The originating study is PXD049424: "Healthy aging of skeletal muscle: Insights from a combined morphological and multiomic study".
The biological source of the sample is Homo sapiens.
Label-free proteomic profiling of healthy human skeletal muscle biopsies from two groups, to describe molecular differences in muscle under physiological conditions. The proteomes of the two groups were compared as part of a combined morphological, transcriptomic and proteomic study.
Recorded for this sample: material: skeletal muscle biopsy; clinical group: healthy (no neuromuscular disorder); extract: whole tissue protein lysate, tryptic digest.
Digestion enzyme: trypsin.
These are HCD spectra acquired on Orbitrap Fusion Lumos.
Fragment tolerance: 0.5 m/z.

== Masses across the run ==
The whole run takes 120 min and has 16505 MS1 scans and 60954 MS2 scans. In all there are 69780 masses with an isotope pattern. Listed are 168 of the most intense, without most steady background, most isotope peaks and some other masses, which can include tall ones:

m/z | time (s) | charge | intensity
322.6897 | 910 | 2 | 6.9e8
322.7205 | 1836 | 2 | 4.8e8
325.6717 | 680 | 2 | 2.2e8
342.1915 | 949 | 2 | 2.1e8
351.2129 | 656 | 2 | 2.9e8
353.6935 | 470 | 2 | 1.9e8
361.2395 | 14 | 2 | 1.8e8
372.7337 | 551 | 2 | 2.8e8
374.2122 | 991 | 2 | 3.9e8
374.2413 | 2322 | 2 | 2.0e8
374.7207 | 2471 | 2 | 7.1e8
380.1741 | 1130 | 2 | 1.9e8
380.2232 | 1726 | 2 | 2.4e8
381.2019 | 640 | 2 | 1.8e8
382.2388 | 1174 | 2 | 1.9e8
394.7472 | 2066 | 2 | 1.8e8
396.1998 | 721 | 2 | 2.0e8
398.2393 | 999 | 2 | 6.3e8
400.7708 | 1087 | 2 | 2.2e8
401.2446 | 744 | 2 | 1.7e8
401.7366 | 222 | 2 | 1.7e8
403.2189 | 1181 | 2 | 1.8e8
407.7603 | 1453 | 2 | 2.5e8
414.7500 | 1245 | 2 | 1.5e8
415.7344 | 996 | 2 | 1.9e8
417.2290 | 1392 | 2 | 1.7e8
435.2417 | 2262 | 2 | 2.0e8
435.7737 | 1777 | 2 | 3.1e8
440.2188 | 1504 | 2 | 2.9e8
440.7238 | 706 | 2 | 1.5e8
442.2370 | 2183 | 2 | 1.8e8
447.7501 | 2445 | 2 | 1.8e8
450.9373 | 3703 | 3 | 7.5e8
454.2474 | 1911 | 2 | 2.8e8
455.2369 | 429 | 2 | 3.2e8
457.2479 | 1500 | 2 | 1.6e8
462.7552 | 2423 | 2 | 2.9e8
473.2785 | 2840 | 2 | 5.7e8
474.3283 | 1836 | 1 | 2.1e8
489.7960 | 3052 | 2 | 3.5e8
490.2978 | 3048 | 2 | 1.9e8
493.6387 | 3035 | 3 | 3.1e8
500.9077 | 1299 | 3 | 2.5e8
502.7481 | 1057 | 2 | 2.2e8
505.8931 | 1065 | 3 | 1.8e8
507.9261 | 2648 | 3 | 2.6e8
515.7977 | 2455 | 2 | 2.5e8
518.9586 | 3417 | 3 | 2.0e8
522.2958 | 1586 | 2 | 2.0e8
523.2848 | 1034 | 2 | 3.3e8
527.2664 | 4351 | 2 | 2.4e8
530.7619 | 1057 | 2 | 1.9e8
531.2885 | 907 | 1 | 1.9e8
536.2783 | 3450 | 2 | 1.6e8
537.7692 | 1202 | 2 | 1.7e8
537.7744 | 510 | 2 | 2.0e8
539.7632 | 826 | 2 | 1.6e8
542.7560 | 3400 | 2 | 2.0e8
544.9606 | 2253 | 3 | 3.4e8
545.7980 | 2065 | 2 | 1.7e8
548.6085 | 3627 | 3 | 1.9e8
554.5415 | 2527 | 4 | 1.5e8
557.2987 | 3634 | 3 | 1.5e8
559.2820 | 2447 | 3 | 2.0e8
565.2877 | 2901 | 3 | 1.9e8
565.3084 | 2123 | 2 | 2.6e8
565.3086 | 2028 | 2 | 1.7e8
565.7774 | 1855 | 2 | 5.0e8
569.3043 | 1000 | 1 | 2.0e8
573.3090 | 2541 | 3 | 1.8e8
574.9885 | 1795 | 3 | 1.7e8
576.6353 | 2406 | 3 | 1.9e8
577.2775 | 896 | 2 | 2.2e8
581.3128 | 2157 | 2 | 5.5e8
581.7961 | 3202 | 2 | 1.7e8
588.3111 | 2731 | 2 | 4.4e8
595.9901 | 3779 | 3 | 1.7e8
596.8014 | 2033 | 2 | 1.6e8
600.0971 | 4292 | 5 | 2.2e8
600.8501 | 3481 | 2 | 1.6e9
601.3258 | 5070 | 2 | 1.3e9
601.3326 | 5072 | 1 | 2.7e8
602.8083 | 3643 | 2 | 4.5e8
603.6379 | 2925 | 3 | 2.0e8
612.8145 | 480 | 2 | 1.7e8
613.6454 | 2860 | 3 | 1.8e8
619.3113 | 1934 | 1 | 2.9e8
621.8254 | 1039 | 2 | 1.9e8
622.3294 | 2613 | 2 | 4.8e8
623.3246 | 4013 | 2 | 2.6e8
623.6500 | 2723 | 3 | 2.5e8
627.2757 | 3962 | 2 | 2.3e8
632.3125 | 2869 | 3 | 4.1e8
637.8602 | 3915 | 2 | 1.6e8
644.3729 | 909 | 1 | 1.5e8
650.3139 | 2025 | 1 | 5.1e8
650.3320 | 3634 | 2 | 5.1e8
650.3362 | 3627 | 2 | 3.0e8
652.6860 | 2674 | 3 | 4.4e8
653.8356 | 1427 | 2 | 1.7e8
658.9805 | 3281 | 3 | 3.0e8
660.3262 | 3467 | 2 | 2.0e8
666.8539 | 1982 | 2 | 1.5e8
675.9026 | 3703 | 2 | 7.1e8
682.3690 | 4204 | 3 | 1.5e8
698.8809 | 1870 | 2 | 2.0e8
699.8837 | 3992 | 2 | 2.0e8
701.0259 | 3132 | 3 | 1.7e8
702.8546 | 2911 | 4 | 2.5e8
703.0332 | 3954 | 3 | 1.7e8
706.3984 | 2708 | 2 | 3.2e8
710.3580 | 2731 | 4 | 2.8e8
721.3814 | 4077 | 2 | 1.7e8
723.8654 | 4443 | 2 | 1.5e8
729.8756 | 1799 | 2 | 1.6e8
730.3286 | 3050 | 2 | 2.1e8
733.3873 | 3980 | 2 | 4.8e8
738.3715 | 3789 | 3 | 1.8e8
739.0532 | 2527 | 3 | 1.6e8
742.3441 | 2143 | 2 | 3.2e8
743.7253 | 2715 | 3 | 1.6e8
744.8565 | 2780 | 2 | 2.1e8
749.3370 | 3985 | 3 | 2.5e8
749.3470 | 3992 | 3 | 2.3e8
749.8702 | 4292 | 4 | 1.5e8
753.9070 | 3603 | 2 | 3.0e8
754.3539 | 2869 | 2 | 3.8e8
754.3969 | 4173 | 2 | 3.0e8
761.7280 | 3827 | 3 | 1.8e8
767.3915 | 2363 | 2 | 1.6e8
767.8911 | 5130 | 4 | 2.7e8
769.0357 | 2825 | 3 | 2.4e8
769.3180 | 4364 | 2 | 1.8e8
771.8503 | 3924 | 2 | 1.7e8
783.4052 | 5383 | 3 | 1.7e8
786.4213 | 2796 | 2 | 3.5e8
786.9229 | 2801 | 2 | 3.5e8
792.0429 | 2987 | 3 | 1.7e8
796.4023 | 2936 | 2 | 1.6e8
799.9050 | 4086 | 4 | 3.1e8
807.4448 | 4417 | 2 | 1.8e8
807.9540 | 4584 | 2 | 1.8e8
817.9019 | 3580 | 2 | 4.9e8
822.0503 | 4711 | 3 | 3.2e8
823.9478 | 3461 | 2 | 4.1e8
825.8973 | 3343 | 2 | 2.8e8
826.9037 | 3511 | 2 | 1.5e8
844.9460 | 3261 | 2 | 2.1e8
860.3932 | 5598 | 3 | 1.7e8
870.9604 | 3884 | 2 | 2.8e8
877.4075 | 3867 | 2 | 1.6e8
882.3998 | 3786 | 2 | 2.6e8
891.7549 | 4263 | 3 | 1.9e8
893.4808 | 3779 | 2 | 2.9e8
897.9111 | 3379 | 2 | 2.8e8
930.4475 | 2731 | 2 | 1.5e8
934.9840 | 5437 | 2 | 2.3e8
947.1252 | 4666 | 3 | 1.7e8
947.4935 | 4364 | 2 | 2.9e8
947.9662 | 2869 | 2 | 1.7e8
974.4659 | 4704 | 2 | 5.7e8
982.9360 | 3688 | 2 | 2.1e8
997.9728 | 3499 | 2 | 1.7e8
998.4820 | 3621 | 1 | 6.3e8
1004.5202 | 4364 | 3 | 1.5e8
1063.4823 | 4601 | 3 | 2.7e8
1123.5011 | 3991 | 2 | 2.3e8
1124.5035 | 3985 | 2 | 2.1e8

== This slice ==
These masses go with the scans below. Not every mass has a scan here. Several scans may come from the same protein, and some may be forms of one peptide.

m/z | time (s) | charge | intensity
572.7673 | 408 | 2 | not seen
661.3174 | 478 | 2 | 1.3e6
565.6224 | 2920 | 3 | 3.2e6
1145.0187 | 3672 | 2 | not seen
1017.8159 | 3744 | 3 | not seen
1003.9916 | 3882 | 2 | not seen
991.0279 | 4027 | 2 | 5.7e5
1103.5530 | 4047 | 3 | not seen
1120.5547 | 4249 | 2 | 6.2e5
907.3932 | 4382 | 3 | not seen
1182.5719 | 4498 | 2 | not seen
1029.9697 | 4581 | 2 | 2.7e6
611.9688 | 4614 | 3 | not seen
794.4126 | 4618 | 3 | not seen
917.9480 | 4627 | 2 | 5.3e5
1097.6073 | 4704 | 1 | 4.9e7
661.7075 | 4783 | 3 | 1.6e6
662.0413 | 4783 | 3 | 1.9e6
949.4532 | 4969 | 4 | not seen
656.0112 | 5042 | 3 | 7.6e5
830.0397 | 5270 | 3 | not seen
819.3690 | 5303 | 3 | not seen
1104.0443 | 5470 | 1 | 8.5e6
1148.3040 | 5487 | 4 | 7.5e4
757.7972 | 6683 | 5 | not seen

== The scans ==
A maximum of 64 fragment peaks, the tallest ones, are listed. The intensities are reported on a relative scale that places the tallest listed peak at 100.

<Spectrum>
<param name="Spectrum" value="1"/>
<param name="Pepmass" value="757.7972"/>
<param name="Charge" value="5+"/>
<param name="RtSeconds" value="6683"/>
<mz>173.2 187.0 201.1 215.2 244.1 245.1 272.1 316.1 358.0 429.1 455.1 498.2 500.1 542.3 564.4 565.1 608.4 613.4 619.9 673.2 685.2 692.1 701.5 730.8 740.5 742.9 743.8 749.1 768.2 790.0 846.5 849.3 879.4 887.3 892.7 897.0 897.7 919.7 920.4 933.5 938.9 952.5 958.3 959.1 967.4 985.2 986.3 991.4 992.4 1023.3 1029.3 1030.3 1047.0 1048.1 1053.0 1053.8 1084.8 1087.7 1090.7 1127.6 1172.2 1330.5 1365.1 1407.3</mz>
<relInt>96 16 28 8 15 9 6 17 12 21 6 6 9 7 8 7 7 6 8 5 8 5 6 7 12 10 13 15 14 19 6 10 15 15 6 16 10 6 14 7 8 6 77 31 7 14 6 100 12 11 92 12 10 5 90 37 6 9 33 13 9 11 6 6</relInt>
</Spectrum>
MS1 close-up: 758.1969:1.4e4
What it could be:
  SLADELALVDVLEDKLKGEMMDLQHGSLFLQTPK isolated at M+1, 80%
  SLADELALVDVLEDKLKGEMMDLQ[+0.9840]HGSLFLQTPK, 10%
From: L-lactate dehydrogenase B chain (LDHB, P07195)
What each peak is (top candidate):
m/z 244.1: y2
m/z 846.5: y7
m/z 933.5: y8
m/z 1127.6: y10
m/z 564.4: y10^2
m/z 849.3: y22^3
m/z 958.3: y25^3
m/z 991.4: y26^3
m/z 1029.3: y27^3
m/z 1053.0: y28^3
m/z 1090.7: y29^3
m/z 201.1: b2
m/z 272.1: b3
m/z 455.1: y4-H2O
m/z 498.2: b5-H2O
m/z 173.2: a2 or y3^2
m/z 685.2: y12^2 or b13^2

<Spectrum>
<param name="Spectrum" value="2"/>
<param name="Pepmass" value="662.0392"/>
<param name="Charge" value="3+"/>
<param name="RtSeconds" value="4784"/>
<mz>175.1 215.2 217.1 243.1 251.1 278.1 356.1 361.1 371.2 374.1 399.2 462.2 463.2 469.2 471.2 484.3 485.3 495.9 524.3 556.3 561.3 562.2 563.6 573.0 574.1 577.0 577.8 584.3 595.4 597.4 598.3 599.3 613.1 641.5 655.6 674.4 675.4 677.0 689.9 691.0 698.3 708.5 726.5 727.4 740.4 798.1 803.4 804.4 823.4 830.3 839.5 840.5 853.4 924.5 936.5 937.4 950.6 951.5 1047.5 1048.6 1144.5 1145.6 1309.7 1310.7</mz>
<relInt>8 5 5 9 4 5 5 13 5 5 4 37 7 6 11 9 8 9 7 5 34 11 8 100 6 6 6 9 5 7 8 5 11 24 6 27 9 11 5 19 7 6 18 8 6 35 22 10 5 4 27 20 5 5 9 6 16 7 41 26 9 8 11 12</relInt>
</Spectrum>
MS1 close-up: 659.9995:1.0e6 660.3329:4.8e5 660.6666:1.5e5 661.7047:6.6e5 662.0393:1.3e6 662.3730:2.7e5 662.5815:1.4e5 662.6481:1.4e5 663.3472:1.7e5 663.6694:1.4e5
What it could be:
  LKELIELPPFEIVTGER isolated at M+1, 65%
From: C->U-editing enzyme APOBEC-2 (APOBEC2, Q9Y235), if the peptide is right
What each peak is:
m/z 175.1: y1
m/z 361.1: y3
m/z 462.2: y4
m/z 561.3: y5
m/z 674.4: y6
m/z 803.4: y7
m/z 950.6: y8
m/z 1047.5: y9
m/z 524.3: y9^2
m/z 1144.5: y10
m/z 573.0: y10^2
m/z 371.2: b3
m/z 484.3: b4
m/z 243.1: b4^2
m/z 597.4: b5
m/z 726.5: b6
m/z 839.5: b7
m/z 936.5: b8
m/z 1309.7: b11
m/z 655.6: b11^2
m/z 798.1: y14-H2O^2
m/z 708.5: b6-H2O
m/z 463.2: y4 iso1
m/z 562.2: y5 iso1
m/z 675.4: y6 iso1
m/z 727.4: b6 iso1
m/z 804.4: y7 iso1
m/z 937.4: b8 iso1
m/z 951.5: y8 iso1
m/z 1048.6: y9 iso1
m/z 1145.6: y10 iso1

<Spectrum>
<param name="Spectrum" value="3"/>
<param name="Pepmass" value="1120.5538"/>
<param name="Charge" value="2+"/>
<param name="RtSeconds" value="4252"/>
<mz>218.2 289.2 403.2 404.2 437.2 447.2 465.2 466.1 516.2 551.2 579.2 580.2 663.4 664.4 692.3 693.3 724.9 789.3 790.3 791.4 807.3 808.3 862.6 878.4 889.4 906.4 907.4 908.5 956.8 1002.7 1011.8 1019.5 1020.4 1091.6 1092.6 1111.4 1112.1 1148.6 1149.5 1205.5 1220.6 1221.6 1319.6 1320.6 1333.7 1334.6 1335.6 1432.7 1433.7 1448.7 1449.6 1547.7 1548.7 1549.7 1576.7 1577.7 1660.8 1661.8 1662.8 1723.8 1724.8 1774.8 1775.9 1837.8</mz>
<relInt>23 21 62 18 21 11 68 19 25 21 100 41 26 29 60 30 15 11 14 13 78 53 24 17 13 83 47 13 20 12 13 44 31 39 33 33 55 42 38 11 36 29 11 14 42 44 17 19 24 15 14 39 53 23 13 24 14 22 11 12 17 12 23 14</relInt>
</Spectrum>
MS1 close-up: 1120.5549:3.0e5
What it could be:
  QDGMFDLVANGGASLTLVFER, 85%
From: Teneurin-3 (TENM3, Q9P273)
What each peak is:
m/z 663.4: y5
m/z 1092.6: y10
m/z 1334.6: y13
m/z 1433.7: y14
m/z 1661.8: y16
m/z 579.2: b5
m/z 807.3: b7
m/z 906.4: b8
m/z 1091.6: b10
m/z 1148.6: b11
m/z 1205.5: b12
m/z 1577.7: b16
m/z 789.3: b7-H2O
m/z 790.3: b7-NH3
m/z 889.4: b8-NH3
m/z 551.2: a5
m/z 878.4: a8
m/z 1448.7: a15
m/z 1111.4: p-H2O^2
m/z 580.2: b5 iso1
m/z 907.4: b8 iso1
m/z 1335.6: y13 iso1
m/z 1662.8: y16 iso1

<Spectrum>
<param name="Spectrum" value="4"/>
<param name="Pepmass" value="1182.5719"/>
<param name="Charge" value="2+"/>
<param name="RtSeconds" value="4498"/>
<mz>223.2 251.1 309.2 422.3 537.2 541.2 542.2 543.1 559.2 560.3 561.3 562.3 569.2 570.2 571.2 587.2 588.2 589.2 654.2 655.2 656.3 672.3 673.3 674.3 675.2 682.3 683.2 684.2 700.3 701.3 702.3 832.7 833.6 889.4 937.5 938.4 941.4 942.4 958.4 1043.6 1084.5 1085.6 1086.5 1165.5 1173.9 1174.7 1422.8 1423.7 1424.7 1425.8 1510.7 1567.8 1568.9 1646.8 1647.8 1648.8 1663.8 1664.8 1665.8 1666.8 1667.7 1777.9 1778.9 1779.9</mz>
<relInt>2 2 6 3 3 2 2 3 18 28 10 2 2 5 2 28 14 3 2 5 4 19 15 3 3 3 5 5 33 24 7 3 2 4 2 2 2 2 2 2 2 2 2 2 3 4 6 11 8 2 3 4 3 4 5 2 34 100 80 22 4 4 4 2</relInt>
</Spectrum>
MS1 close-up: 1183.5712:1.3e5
What it could be:
  YDGNHIPGSPLQ[+0.9840]FYVDAINSR, 90%
From: Filamin-C (FLNC, Q14315)
What each peak is:
m/z 560.3: y5
m/z 937.5: y8
m/z 1084.5: y9
m/z 1423.7: y12
m/z 1510.7: y13
m/z 1567.8: y14
m/z 1664.8: y15
m/z 1777.9: y16
m/z 889.4: y16^2
m/z 587.2: b5
m/z 700.3: b6
m/z 941.4: b9
m/z 938.4: b17^2
m/z 1646.8: y15-H2O
m/z 1647.8: y15-NH3
m/z 569.2: b5-H2O
m/z 570.2: b5-NH3
m/z 682.3: b6-H2O
m/z 683.2: b6-NH3
m/z 251.1: a2
m/z 422.3: a4
m/z 559.2: a5
m/z 672.3: a6
m/z 561.3: y5 iso1
m/z 571.2: b5-NH3 iso1
m/z 588.2: b5 iso1
m/z 942.4: b9 iso1
m/z 1424.7: y12 iso1
m/z 1568.9: y14 iso1
m/z 1648.8: y15-NH3 iso1
m/z 1665.8: y15 iso1
m/z 1778.9: y16 iso1

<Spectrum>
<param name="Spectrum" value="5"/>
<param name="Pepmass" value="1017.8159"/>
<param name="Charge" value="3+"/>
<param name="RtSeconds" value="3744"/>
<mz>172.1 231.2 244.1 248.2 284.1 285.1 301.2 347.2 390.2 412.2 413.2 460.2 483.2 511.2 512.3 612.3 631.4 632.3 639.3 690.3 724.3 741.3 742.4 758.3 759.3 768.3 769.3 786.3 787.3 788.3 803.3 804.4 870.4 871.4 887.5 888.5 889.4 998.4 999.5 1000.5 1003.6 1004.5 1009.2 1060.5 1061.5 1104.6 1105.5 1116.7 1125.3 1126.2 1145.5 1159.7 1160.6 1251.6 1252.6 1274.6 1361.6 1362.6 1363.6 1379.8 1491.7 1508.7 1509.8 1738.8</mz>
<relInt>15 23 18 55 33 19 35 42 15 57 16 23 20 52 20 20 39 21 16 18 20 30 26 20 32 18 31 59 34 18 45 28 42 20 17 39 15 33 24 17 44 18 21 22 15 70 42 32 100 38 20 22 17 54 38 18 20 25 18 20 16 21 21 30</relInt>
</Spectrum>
What it could be:
  GNEFQNIPGEQVTEEQFTDEQGNIVTK, 99%
From: Isoform Er5 of Ankyrin-1 (ANK1, P16157-3) (or a close relative)
What each peak is:
m/z 248.2: y2
m/z 347.2: y3
m/z 460.2: y4
m/z 631.4: y6
m/z 759.3: y7
m/z 888.5: y8
m/z 1003.6: y9
m/z 1104.6: y10
m/z 1251.6: y11
m/z 1379.8: y12
m/z 1508.7: y13
m/z 1738.8: y15
m/z 870.4: y15^2
m/z 1125.3: y20^2
m/z 172.1: b2
m/z 301.2: b3
m/z 690.3: b6
m/z 803.3: b7
m/z 741.3: y7-H2O
m/z 1361.6: y12-H2O
m/z 1362.6: y12-NH3
m/z 1491.7: y13-NH3
m/z 284.1: b3-NH3
m/z 231.2: y2-NH3 or y4^2
m/z 632.3: y6 iso1
m/z 804.4: b7 iso1
m/z 889.4: y8 iso1
m/z 1004.5: y9 iso1
m/z 1105.5: y10 iso1
m/z 1252.6: y11 iso1
m/z 1363.6: y12-NH3 iso1
m/z 1509.8: y13 iso1

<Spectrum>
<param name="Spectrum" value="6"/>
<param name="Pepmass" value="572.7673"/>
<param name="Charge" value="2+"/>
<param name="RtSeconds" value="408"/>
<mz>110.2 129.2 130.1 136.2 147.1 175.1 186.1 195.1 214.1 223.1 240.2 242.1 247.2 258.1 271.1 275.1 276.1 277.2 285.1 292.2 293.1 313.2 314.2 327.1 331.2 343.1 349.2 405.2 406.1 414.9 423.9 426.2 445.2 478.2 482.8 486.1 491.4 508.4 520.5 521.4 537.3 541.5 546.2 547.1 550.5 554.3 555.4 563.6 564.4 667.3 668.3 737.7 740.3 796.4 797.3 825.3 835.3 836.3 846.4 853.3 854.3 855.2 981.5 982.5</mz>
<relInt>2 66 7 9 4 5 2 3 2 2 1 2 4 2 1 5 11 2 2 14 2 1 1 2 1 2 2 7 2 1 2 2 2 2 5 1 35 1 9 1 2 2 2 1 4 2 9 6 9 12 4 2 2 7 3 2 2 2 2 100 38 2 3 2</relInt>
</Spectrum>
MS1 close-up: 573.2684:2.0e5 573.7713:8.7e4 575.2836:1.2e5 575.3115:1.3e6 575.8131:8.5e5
What it could be:
  YKGEFDETR, 99%
From: Myomesin-1 (MYOM1, P52179)
What each peak is:
m/z 175.1: y1
m/z 276.1: y2
m/z 405.2: y3
m/z 667.3: y5
m/z 796.4: y6
m/z 853.3: y7
m/z 981.5: y8
m/z 491.4: y8^2
m/z 292.2: b2
m/z 835.3: y7-H2O
m/z 275.1: b2-NH3
m/z 406.1: y3 iso1
m/z 668.3: y5 iso1
m/z 797.3: y6 iso1
m/z 854.3: y7 iso1
m/z 982.5: y8 iso1

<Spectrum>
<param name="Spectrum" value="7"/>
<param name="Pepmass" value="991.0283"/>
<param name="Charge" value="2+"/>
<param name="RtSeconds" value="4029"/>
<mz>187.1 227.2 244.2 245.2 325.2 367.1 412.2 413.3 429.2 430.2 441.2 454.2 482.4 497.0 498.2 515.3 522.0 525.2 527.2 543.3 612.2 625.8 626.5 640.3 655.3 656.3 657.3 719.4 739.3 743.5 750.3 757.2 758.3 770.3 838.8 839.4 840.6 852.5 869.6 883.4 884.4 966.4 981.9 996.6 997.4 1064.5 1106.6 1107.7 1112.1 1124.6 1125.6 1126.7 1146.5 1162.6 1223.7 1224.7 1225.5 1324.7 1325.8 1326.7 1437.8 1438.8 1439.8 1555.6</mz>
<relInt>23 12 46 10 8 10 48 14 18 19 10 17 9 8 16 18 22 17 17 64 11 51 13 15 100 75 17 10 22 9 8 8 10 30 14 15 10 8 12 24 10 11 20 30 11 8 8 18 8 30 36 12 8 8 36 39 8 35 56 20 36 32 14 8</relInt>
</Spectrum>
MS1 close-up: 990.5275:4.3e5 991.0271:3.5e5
What it could be:
  DAGEGLLTVQ[+0.9840]ILDPEGKPK, 45%
  DAGEGLLTVQILDPEGKPK isolated at M+1, 40%
From: Filamin-C (FLNC, Q14315)
What each peak is (top candidate):
m/z 244.2: y2
m/z 429.2: y4
m/z 655.3: y6
m/z 770.3: y7
m/z 883.4: y8
m/z 996.6: y9
m/z 1125.6: y10
m/z 1224.7: y11
m/z 1325.8: y12
m/z 1438.8: y13
m/z 187.1: b2
m/z 430.2: b5
m/z 543.3: b6
m/z 757.2: b8
m/z 1326.7: b13
m/z 227.2: y2-NH3
m/z 1107.7: y10-H2O
m/z 412.2: b5-H2O
m/z 525.2: b6-H2O
m/z 515.3: a6
m/z 869.6: y16^2 or b17^2
m/z 981.9: p-H2O^2
m/z 413.3: b5-H2O iso1
m/z 884.4: y8 iso1
m/z 997.4: y9 iso1
m/z 1126.7: y10 iso1
m/z 1225.5: y11 iso1
m/z 1439.8: y13 iso1

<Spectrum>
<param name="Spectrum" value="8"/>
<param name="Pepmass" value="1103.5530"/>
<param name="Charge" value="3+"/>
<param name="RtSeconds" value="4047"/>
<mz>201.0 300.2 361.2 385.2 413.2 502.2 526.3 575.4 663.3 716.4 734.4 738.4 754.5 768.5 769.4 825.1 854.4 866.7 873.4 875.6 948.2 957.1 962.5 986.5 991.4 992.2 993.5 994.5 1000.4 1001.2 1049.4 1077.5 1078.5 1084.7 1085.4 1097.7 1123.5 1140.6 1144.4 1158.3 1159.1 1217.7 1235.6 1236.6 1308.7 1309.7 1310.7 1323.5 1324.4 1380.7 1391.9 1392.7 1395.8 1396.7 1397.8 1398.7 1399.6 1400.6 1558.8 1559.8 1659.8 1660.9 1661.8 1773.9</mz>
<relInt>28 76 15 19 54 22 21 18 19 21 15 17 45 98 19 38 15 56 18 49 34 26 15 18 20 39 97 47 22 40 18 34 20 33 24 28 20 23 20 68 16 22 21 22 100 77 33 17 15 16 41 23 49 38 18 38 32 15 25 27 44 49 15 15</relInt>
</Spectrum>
What it could be: not identified

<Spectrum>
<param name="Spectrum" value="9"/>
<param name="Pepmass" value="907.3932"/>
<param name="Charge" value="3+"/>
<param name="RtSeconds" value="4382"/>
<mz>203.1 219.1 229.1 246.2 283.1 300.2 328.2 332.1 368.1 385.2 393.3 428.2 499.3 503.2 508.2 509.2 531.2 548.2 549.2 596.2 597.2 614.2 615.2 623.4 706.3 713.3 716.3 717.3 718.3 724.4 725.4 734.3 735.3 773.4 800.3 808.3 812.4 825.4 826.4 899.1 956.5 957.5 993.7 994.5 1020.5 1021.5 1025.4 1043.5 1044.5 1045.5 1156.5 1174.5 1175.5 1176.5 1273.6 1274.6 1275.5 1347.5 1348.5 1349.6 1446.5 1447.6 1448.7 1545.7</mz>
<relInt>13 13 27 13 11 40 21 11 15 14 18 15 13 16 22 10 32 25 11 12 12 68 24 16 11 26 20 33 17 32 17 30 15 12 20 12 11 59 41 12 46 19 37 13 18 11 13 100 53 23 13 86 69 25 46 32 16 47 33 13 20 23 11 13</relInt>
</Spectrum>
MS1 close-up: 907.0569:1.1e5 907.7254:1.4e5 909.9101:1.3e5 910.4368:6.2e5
What it could be:
  GGNVGYGEPSDQ[+0.9840]ADVVMSMTTDDFVK, 50%
  GGNVGYGEPSDQADVVMSMTTDDFVK isolated at M+1, 35%
From: Hydroxysteroid dehydrogenase-like protein 2 (HSDL2, Q6YN16)
What each peak is (top candidate):
m/z 246.2: y2
m/z 393.3: y3
m/z 508.2: y4
m/z 623.4: y5
m/z 724.4: y6
m/z 825.4: y7
m/z 956.5: y8
m/z 1043.5: y9
m/z 1174.5: y10
m/z 1273.6: y11
m/z 993.7: y18^2
m/z 229.1: b3
m/z 328.2: b4
m/z 385.2: b5
m/z 548.2: b6
m/z 734.3: b8
m/z 1447.6: b15
m/z 808.3: y7-NH3
m/z 1025.4: y9-H2O
m/z 1156.5: y10-H2O
m/z 368.1: b5-NH3
m/z 531.2: b6-NH3
m/z 716.3: b8-H2O
m/z 717.3: b8-NH3
m/z 300.2: a4
m/z 706.3: y6-H2O or a8
m/z 549.2: b6 iso1
m/z 718.3: b8-NH3 iso1
m/z 725.4: y6 iso1
m/z 735.3: b8 iso1
m/z 826.4: y7 iso1
m/z 957.5: y8 iso1
m/z 1044.5: y9 iso1
m/z 1175.5: y10 iso1
m/z 1274.6: y11 iso1
m/z 1448.7: b15 iso1

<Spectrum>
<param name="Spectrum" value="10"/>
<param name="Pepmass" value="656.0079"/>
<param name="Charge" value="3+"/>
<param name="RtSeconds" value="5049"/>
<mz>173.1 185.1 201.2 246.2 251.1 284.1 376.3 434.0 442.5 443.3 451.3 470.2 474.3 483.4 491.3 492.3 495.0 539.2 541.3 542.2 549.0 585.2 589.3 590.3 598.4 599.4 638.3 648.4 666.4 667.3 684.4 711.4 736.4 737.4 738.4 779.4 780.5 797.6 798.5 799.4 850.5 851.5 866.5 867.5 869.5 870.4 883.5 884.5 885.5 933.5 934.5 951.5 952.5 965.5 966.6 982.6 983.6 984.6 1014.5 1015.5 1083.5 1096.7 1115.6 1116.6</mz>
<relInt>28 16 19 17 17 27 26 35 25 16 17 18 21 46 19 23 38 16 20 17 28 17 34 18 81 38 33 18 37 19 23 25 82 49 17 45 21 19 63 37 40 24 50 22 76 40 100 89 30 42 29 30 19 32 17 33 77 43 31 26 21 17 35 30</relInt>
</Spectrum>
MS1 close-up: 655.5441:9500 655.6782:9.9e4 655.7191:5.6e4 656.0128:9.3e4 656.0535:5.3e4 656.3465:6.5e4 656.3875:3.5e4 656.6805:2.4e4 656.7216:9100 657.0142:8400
What it could be:
  SLLHSQLATMFFDEVVK isolated at M+1, 85%
From: Coenzyme Q-binding protein COQ10 homolog A, mitochondrial (COQ10A, Q96MF6)
What each peak is:
m/z 246.2: y2
m/z 474.3: y4
m/z 589.3: y5
m/z 736.4: y6
m/z 883.5: y7
m/z 442.5: y7^2
m/z 1014.5: y8
m/z 1115.6: y9
m/z 201.2: b2
m/z 451.3: b4
m/z 666.4: b6
m/z 779.4: b7
m/z 850.5: b8
m/z 951.5: b9
m/z 648.4: b6-H2O
m/z 173.1: a2 or y3^2
m/z 667.3: b6 iso1
m/z 737.4: y6 iso1
m/z 780.5: b7 iso1
m/z 851.5: b8 iso1
m/z 952.5: b9 iso1
m/z 1116.6: y9 iso1

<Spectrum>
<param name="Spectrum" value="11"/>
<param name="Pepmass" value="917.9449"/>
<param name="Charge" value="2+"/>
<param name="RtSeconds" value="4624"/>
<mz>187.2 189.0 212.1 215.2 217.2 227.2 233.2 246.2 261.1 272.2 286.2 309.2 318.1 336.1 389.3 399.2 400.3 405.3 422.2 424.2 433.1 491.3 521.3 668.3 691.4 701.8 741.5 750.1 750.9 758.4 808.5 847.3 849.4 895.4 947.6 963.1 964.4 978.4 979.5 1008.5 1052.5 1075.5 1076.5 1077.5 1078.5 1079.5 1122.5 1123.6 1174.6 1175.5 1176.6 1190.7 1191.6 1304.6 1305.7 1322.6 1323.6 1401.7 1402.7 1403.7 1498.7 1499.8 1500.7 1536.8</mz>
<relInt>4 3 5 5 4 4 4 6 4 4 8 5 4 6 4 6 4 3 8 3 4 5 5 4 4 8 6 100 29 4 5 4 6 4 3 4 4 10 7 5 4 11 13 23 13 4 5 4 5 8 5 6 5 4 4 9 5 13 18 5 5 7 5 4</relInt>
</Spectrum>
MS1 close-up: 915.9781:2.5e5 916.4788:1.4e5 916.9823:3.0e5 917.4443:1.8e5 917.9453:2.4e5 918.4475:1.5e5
What it could be:
  MGFPPN[+0.9840]IVESAAENMVK, 80%
  MGFPPNIVESAAENMVK isolated at M+1, 10%
From: Succinate--CoA ligase [ADP-forming] subunit beta, mitochondrial (SUCLA2, Q9P2R7)
What each peak is (top candidate):
m/z 246.2: y2
m/z 491.3: y4
m/z 691.4: y6
m/z 849.4: y8
m/z 978.4: y9
m/z 1077.5: y10
m/z 1190.7: y11
m/z 1402.7: y13
m/z 1499.8: y14
m/z 750.1: y14^2
m/z 189.0: b2
m/z 336.1: b3
m/z 433.1: b4
m/z 758.4: b7
m/z 318.1: b3-H2O
m/z 405.3: a4
m/z 979.5: y9 iso1
m/z 1078.5: y10 iso1
m/z 1191.6: y11 iso1
m/z 1403.7: y13 iso1
m/z 1500.7: y14 iso1

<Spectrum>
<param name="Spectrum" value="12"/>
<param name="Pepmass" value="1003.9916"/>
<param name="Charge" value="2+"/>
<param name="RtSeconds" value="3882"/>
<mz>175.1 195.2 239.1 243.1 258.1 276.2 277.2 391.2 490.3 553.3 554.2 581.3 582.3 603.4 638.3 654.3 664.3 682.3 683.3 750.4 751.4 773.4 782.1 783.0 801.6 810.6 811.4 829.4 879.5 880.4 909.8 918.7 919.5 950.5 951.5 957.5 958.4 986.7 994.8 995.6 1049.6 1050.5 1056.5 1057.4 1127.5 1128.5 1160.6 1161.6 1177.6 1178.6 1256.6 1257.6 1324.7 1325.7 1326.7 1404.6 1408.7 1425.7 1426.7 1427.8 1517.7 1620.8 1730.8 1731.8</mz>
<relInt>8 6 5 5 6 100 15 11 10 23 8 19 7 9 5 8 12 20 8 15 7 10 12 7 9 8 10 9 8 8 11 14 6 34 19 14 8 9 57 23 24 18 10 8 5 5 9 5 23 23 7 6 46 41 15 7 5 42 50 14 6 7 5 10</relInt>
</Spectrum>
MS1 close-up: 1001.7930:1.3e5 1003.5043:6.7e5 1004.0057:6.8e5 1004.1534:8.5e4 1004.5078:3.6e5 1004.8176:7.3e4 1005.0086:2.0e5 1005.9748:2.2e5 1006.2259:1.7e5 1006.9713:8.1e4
What it could be:
  GLSEGHTFQ[+0.9840]VAEFIVDTR, 80%
From: Filamin-C (FLNC, Q14315), if the peptide is right
What each peak is:
m/z 175.1: y1
m/z 276.2: y2
m/z 391.2: y3
m/z 490.3: y4
m/z 603.4: y5
m/z 750.4: y6
m/z 879.5: y7
m/z 950.5: y8
m/z 1049.6: y9
m/z 1178.6: y10
m/z 1325.7: y11
m/z 1426.7: y12
m/z 1620.8: y14
m/z 581.3: b6
m/z 682.3: b7
m/z 829.4: b8
m/z 958.4: b9
m/z 1128.5: b11
m/z 1257.6: b12
m/z 1404.6: b13
m/z 1517.7: b14
m/z 1731.8: b16
m/z 1160.6: y10-H2O
m/z 1408.7: y12-H2O
m/z 773.4: y13-H2O^2
m/z 664.3: b7-H2O
m/z 553.3: a6
m/z 654.3: a7
m/z 994.8: p-H2O^2
m/z 582.3: b6 iso1
m/z 683.3: b7 iso1
m/z 751.4: y6 iso1
m/z 951.5: y8 iso1
m/z 1050.5: y9 iso1
m/z 1326.7: y11 iso1
m/z 1427.8: y12 iso1

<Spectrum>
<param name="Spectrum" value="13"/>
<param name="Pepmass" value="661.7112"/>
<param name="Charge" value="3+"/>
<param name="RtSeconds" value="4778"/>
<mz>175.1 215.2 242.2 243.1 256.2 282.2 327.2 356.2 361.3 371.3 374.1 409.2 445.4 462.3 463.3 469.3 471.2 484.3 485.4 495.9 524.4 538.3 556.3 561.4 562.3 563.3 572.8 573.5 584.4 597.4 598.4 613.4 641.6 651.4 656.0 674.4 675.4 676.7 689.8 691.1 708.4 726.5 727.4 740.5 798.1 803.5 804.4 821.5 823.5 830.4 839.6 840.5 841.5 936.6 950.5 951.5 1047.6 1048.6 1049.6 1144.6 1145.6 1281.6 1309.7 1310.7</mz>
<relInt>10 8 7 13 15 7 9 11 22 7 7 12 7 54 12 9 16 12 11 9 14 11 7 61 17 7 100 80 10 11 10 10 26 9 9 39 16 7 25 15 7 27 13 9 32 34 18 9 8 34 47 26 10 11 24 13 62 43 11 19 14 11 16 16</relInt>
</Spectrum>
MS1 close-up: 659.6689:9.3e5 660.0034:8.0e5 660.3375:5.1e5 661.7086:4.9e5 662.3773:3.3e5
What it could be:
  LKELIELPPFEIVTGER, 99%
From: C->U-editing enzyme APOBEC-2 (APOBEC2, Q9Y235)
What each peak is:
m/z 175.1: y1
m/z 361.3: y3
m/z 462.3: y4
m/z 561.4: y5
m/z 674.4: y6
m/z 803.5: y7
m/z 950.5: y8
m/z 1047.6: y9
m/z 524.4: y9^2
m/z 1144.6: y10
m/z 572.8: y10^2
m/z 242.2: b2
m/z 371.3: b3
m/z 484.3: b4
m/z 243.1: b4^2
m/z 597.4: b5
m/z 726.5: b6
m/z 839.6: b7
m/z 936.6: b8
m/z 1309.7: b11
m/z 798.1: y14-H2O^2
m/z 708.4: b6-H2O
m/z 821.5: b7-H2O
m/z 463.3: y4 iso1
m/z 562.3: y5 iso1
m/z 675.4: y6 iso1
m/z 727.4: b6 iso1
m/z 804.4: y7 iso1
m/z 951.5: y8 iso1
m/z 1048.6: y9 iso1
m/z 1145.6: y10 iso1

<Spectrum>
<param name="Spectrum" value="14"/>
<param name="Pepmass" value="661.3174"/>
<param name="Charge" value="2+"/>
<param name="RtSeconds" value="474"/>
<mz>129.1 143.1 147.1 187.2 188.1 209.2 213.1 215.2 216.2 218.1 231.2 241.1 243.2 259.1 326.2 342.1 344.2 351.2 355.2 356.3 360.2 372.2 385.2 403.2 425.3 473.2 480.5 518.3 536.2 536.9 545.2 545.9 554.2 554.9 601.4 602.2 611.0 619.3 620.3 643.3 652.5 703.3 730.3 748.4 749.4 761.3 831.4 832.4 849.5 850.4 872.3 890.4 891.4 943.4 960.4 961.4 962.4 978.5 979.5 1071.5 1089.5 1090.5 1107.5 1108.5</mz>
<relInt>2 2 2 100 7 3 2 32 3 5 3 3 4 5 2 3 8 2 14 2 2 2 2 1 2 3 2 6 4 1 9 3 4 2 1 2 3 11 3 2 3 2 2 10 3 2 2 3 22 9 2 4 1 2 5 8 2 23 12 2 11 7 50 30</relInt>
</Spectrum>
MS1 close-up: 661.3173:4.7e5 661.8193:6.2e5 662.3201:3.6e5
What it could be:
  TLEETETYHAK, 99%
From: Myomesin-1 (MYOM1, P52179)
What each peak is:
m/z 147.1: y1
m/z 218.1: y2
m/z 355.2: y3
m/z 518.3: y4
m/z 619.3: y5
m/z 748.4: y6
m/z 849.5: y7
m/z 425.3: y7^2
m/z 978.5: y8
m/z 1107.5: y9
m/z 554.2: y9^2
m/z 611.0: y10^2
m/z 215.2: b2
m/z 344.2: b3
m/z 473.2: b4
m/z 703.3: b6
m/z 129.1: y1-H2O
m/z 730.3: y6-H2O
m/z 831.4: y7-H2O
m/z 832.4: y7-NH3
m/z 960.4: y8-H2O
m/z 961.4: y8-NH3
m/z 1089.5: y9-H2O
m/z 545.2: y9-H2O^2
m/z 326.2: b3-H2O
m/z 187.2: a2
m/z 652.5: p-H2O^2
m/z 356.3: y3 iso1
m/z 620.3: y5 iso1
m/z 749.4: y6 iso1
m/z 850.4: y7 iso1
m/z 962.4: y8-NH3 iso1
m/z 979.5: y8 iso1
m/z 1108.5: y9 iso1

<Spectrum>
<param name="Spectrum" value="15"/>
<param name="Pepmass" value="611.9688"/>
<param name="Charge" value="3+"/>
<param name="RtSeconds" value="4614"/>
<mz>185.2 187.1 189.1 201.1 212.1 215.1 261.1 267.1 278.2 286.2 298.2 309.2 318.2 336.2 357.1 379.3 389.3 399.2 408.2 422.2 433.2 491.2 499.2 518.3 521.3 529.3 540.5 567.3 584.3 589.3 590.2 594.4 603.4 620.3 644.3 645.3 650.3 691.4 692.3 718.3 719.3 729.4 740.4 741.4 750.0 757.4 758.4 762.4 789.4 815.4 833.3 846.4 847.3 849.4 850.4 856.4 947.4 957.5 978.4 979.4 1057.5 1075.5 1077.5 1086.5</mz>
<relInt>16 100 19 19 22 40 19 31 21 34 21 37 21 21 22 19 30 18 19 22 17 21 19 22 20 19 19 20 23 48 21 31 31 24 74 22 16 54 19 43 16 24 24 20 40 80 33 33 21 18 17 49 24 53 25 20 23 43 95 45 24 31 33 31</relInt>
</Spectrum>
What it could be:
  MGFPPNIVESAAENMVK, 99%
From: Succinate--CoA ligase [ADP-forming] subunit beta, mitochondrial (SUCLA2, Q9P2R7)
What each peak is:
m/z 491.2: y4
m/z 620.3: y5
m/z 691.4: y6
m/z 762.4: y7
m/z 849.4: y8
m/z 978.4: y9
m/z 1077.5: y10
m/z 750.0: y14^2
m/z 189.1: b2
m/z 336.2: b3
m/z 433.2: b4
m/z 644.3: b6
m/z 757.4: b7
m/z 856.4: b8
m/z 318.2: b3-H2O
m/z 729.4: b14^2 or a7
m/z 645.3: b6 iso1
m/z 692.3: y6 iso1
m/z 758.4: b7 iso1
m/z 850.4: y8 iso1
m/z 979.4: y9 iso1

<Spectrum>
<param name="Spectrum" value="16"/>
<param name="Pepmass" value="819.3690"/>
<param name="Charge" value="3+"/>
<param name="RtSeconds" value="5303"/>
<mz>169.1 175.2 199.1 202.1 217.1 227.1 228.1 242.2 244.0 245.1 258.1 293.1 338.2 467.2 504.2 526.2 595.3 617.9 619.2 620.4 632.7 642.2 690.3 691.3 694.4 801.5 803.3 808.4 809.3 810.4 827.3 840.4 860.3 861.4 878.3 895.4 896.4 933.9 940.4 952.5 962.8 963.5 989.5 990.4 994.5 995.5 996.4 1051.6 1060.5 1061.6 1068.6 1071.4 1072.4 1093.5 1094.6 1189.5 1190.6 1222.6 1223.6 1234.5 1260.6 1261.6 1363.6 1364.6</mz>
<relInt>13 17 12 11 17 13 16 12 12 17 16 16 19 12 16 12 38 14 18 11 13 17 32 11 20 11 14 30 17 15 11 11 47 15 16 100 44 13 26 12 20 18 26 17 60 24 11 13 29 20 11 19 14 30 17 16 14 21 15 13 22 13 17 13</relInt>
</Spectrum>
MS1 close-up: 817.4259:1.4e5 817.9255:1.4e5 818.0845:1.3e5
What it could be:
  IMGYSMQEMYEVVSNVQEYR, 99%
From: Coenzyme Q-binding protein COQ10 homolog A, mitochondrial (COQ10A, Q96MF6)
What each peak is:
m/z 175.2: y1
m/z 338.2: y2
m/z 467.2: y3
m/z 595.3: y4
m/z 694.4: y5
m/z 808.4: y6
m/z 895.4: y7
m/z 994.5: y8
m/z 1093.5: y9
m/z 1222.6: y10
m/z 245.1: b2
m/z 940.4: b8
m/z 1071.4: b9
m/z 1234.5: b10
m/z 617.9: b10^2
m/z 1363.6: b11
m/z 1060.5: b18^2
m/z 217.1: a2
m/z 809.3: y6 iso1
m/z 896.4: y7 iso1
m/z 1072.4: b9 iso1
m/z 1094.6: y9 iso1
m/z 1223.6: y10 iso1
m/z 1364.6: b11 iso1

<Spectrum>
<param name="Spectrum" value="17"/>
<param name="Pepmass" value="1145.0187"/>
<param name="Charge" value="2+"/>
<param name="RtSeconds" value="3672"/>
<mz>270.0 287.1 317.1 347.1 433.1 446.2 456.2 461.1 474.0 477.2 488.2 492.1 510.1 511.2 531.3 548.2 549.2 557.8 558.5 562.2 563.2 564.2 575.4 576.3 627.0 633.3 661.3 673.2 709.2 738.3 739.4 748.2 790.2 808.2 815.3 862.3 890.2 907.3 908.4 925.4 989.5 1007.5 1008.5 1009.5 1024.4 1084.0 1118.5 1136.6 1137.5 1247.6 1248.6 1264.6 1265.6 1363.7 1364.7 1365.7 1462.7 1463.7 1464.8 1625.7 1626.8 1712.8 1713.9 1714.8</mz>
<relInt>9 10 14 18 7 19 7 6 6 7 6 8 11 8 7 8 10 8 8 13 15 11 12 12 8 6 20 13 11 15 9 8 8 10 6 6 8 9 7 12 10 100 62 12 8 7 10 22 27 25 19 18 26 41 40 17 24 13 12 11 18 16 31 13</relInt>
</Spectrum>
What it could be:
  DGSC[+57.0215]GVSYVVQEPGDYEVSIK isolated at M+1, 70%
  DGSC[+57.0215]GVSYVVQ[+0.9840]EPGDYEVSIK, 20%
From: Filamin-C (FLNC, Q14315)
What each peak is (top candidate):
m/z 347.1: y3
m/z 446.2: y4
m/z 575.4: y5
m/z 738.3: y6
m/z 1007.5: y9
m/z 1136.6: y10
m/z 1264.6: y11
m/z 1363.7: y12
m/z 1462.7: y13
m/z 1625.7: y14
m/z 1712.8: y15
m/z 477.2: b5
m/z 576.3: b6
m/z 925.4: b9
m/z 1024.4: b10
m/z 1713.9: b16
m/z 989.5: y9-H2O
m/z 1118.5: y10-H2O
m/z 1247.6: y11-NH3
m/z 808.2: b8-H2O
m/z 907.3: b9-H2O
m/z 548.2: a6
m/z 739.4: y6 iso1
m/z 1008.5: y9 iso1
m/z 1248.6: y11-NH3 iso1
m/z 1364.7: y12 iso1
m/z 1463.7: y13 iso1
m/z 1714.8: b16 iso1

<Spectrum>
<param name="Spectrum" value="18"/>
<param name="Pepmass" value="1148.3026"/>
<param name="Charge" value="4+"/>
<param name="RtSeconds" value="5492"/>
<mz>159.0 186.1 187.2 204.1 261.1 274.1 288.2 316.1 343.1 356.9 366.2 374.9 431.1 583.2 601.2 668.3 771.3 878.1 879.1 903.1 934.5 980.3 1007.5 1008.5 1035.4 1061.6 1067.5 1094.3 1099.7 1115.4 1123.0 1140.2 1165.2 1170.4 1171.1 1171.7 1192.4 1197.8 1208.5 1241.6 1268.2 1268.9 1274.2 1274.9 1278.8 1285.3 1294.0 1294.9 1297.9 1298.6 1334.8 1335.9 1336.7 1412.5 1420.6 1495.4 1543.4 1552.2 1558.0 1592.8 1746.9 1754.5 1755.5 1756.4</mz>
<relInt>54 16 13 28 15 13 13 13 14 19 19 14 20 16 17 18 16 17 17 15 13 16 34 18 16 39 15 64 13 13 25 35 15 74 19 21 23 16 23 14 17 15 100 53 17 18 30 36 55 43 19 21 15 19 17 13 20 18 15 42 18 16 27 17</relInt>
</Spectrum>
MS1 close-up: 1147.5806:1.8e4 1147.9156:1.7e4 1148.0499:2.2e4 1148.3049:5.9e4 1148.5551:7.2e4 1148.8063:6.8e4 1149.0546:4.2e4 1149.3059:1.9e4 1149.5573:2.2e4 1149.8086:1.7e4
What it could be:
  GLWEDVAPTLPDGHFDGILYDTYPLSEETWHTHQFNFIK isolated at M+1, 60%
  GLWEDVAPTLPDGHFDGILYDTYPLSEETWHTHQ[+0.9840]FNFIK, 20%
From: Guanidinoacetate N-methyltransferase (GAMT, Q14353)
What each peak is (top candidate):
m/z 204.1: y3^2
m/z 668.3: y5
m/z 1171.7: y9
m/z 1007.5: y16^2
m/z 1278.8: y20^2
m/z 1420.6: y23^2
m/z 1754.5: y29^2
m/z 1170.4: y29^3
m/z 1241.6: y31^3
m/z 601.2: b5
m/z 771.3: b7
m/z 1294.9: b12
m/z 583.2: b5-H2O
m/z 159.0: imm. W

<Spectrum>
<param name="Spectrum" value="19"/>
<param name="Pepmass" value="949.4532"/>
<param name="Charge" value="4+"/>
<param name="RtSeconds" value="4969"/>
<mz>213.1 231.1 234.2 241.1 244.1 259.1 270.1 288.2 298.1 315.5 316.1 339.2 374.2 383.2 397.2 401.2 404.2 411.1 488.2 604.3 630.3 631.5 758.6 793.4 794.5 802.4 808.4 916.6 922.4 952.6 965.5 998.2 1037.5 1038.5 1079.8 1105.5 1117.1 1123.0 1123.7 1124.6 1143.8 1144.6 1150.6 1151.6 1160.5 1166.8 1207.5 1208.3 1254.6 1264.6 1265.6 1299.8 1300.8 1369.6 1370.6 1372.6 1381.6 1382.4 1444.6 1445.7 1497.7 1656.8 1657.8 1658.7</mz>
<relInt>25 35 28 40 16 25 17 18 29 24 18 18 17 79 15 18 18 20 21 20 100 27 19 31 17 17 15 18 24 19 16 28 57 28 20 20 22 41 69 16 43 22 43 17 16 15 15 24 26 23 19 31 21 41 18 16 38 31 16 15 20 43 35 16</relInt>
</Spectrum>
What it could be:
  EEGIENFDVYAIKPGHPLQ[+0.9840]PDFFLDEYPEAVSK, 45%
  EEGIENFDVYAIKPGHPLQPDFFLDEYPEAVSK isolated at M+1, 35%
From: Hydroxysteroid dehydrogenase-like protein 2 (HSDL2, Q6YN16), if the peptide is right
What each peak is (top candidate):
m/z 234.2: y2
m/z 404.2: y4
m/z 630.3: y6
m/z 793.4: y7
m/z 397.2: y7^2
m/z 922.4: y8
m/z 1037.5: y9
m/z 1150.6: y10
m/z 1444.6: y12
m/z 1656.8: y14
m/z 1143.8: y20^2
m/z 1208.3: y21^2
m/z 1264.6: y22^2
m/z 1299.8: y23^2
m/z 1381.6: y24^2
m/z 1123.0: y29^3
m/z 259.1: b2
m/z 316.1: b3
m/z 241.1: b2-H2O
m/z 298.1: b3-H2O
m/z 802.4: b7-NH3
m/z 231.1: a2
m/z 288.2: a3
m/z 631.5: y6 iso1
m/z 794.5: y7 iso1
m/z 1038.5: y9 iso1
m/z 1151.6: y10 iso1
m/z 1445.7: y12 iso1
m/z 1657.8: y14 iso1

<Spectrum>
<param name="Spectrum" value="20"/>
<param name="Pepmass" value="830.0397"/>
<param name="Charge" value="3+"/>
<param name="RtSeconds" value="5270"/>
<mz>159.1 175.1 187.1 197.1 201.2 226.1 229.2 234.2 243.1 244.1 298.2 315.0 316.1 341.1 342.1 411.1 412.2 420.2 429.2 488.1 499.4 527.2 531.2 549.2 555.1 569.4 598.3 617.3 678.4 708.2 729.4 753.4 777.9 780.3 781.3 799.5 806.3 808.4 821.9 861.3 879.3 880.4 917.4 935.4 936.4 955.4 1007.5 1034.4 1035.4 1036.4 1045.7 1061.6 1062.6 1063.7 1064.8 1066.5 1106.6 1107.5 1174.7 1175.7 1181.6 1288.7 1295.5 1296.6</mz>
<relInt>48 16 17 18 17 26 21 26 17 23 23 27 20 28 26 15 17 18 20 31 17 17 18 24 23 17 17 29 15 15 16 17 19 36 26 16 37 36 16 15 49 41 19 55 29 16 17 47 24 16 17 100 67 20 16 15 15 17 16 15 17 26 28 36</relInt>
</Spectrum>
What it could be:
  PQDFEYVWQNFVEQEEGESK, 99%
From: C->U-editing enzyme APOBEC-2 (APOBEC2, Q9Y235)
What each peak is:
m/z 234.2: y2
m/z 420.2: y4
m/z 549.2: y5
m/z 806.3: y7
m/z 935.4: y8
m/z 1034.4: y9
m/z 1181.6: y10
m/z 1295.5: y11
m/z 226.1: b2
m/z 341.1: b3
m/z 488.1: b4
m/z 617.3: b5
m/z 780.3: b6
m/z 879.3: b7
m/z 531.2: y5-H2O
m/z 861.3: b7-H2O
m/z 159.1: imm. W
m/z 1035.4: y9 iso1

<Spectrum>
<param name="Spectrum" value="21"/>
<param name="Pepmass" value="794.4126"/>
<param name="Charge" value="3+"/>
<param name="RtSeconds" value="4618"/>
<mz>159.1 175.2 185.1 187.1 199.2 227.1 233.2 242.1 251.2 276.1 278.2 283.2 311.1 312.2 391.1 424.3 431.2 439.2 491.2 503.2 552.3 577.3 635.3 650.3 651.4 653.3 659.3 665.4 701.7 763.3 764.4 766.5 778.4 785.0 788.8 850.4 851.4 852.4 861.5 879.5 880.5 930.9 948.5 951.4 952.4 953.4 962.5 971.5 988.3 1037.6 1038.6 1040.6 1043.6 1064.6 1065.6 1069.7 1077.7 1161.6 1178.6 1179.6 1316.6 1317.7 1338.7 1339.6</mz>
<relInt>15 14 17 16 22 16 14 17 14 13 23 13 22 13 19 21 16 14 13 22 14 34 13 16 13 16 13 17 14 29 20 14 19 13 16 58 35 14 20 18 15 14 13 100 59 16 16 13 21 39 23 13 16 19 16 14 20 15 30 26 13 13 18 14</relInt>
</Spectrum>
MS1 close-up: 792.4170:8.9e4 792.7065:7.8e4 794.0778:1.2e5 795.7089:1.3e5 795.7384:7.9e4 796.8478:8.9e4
What it could be:
  LLKPGGVLTYC[+57.0215]N[+0.9840]LTSWGELMK, 85%
From: Guanidinoacetate N-methyltransferase (GAMT, Q14353)
What each peak is:
m/z 278.2: y2
m/z 391.1: y3
m/z 577.3: y5
m/z 763.3: y6
m/z 850.4: y7
m/z 951.4: y8
m/z 1064.6: y9
m/z 227.1: b2
m/z 665.4: b7
m/z 778.4: b8
m/z 879.5: b9
m/z 659.3: b12^2
m/z 766.5: b14^2
m/z 503.2: y4-NH3
m/z 1161.6: y10-H2O
m/z 491.2: b5-H2O
m/z 861.5: b9-H2O
m/z 650.3: b12-H2O^2
m/z 1043.6: b19-H2O^2
m/z 199.2: a2
m/z 424.3: a4
m/z 159.1: imm. W
m/z 851.4: y7 iso1
m/z 952.4: y8 iso1
m/z 1065.6: y9 iso1

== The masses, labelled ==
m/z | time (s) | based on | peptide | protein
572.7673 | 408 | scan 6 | YKGEFDETR | MYOM1
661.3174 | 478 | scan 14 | TLEETETYHAK | MYOM1
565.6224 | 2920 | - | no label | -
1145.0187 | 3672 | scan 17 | DGSC[+57.0215]GVSYVVQEPGDYEVSIK isolated at M+1 (uncertain) | FLNC
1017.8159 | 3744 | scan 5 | GNEFQNIPGEQVTEEQFTDEQGNIVTK | ANK1 (or a close relative)
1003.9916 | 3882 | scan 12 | GLSEGHTFQ[+0.9840]VAEFIVDTR (uncertain) | FLNC, if the peptide is right
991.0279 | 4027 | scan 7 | DAGEGLLTVQ[+0.9840]ILDPEGKPK (uncertain) | FLNC
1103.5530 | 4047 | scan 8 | no label | -
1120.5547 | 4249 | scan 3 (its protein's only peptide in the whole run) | QDGMFDLVANGGASLTLVFER | TENM3 (rests on one peptide)
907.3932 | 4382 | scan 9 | GGNVGYGEPSDQ[+0.9840]ADVVMSMTTDDFVK (uncertain) | HSDL2
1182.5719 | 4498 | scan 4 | YDGNHIPGSPLQ[+0.9840]FYVDAINSR | FLNC
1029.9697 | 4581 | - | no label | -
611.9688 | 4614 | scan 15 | MGFPPNIVESAAENMVK | SUCLA2
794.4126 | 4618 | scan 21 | LLKPGGVLTYC[+57.0215]N[+0.9840]LTSWGELMK | GAMT
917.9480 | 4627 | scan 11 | MGFPPN[+0.9840]IVESAAENMVK (uncertain) | SUCLA2
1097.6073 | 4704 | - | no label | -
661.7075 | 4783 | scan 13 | LKELIELPPFEIVTGER | APOBEC2
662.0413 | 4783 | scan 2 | LKELIELPPFEIVTGER isolated at M+1 (uncertain) | APOBEC2, if the peptide is right
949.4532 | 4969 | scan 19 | EEGIENFDVYAIKPGHPLQ[+0.9840]PDFFLDEYPEAVSK (only a guess) | HSDL2, if the peptide is right
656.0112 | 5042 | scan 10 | SLLHSQLATMFFDEVVK isolated at M+1 | COQ10A
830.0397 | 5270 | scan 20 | PQDFEYVWQNFVEQEEGESK | APOBEC2
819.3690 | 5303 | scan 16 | IMGYSMQEMYEVVSNVQEYR | COQ10A
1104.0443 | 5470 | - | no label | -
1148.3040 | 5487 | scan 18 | GLWEDVAPTLPDGHFDGILYDTYPLSEETWHTHQFNFIK isolated at M+1 (uncertain) | GAMT
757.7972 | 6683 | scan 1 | SLADELALVDVLEDKLKGEMMDLQHGSLFLQTPK isolated at M+1 (uncertain) | LDHB

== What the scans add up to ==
- Scans 4, 7 and 17: 3 peptides of Filamin-C (FLNC, Q14315). These scans cover residues 1568-1586, 1840-1860 and 2366-2386 of its 2725 residues. Scan 12 may belong here too.
- Scans 6 and 14: 2 peptides of Myomesin-1 (MYOM1, P52179). These scans cover residues 257-267 and 372-380 of its 1685 residues.
- Scans 10 and 16: 2 peptides of Coenzyme Q-binding protein COQ10 homolog A, mitochondrial (COQ10A, Q96MF6). These scans cover residues 92-111 and 199-215 of its 247 residues.
- Scans 13 and 20: 2 peptides of C->U-editing enzyme APOBEC-2 (APOBEC2, Q9Y235). These scans cover residues 30-46 and 181-200 of its 224 residues. Scan 2 may belong here too.
- Scans 18 and 21: 2 peptides of Guanidinoacetate N-methyltransferase (GAMT, Q14353). These scans cover residues 115-153 and 159-179 of its 236 residues.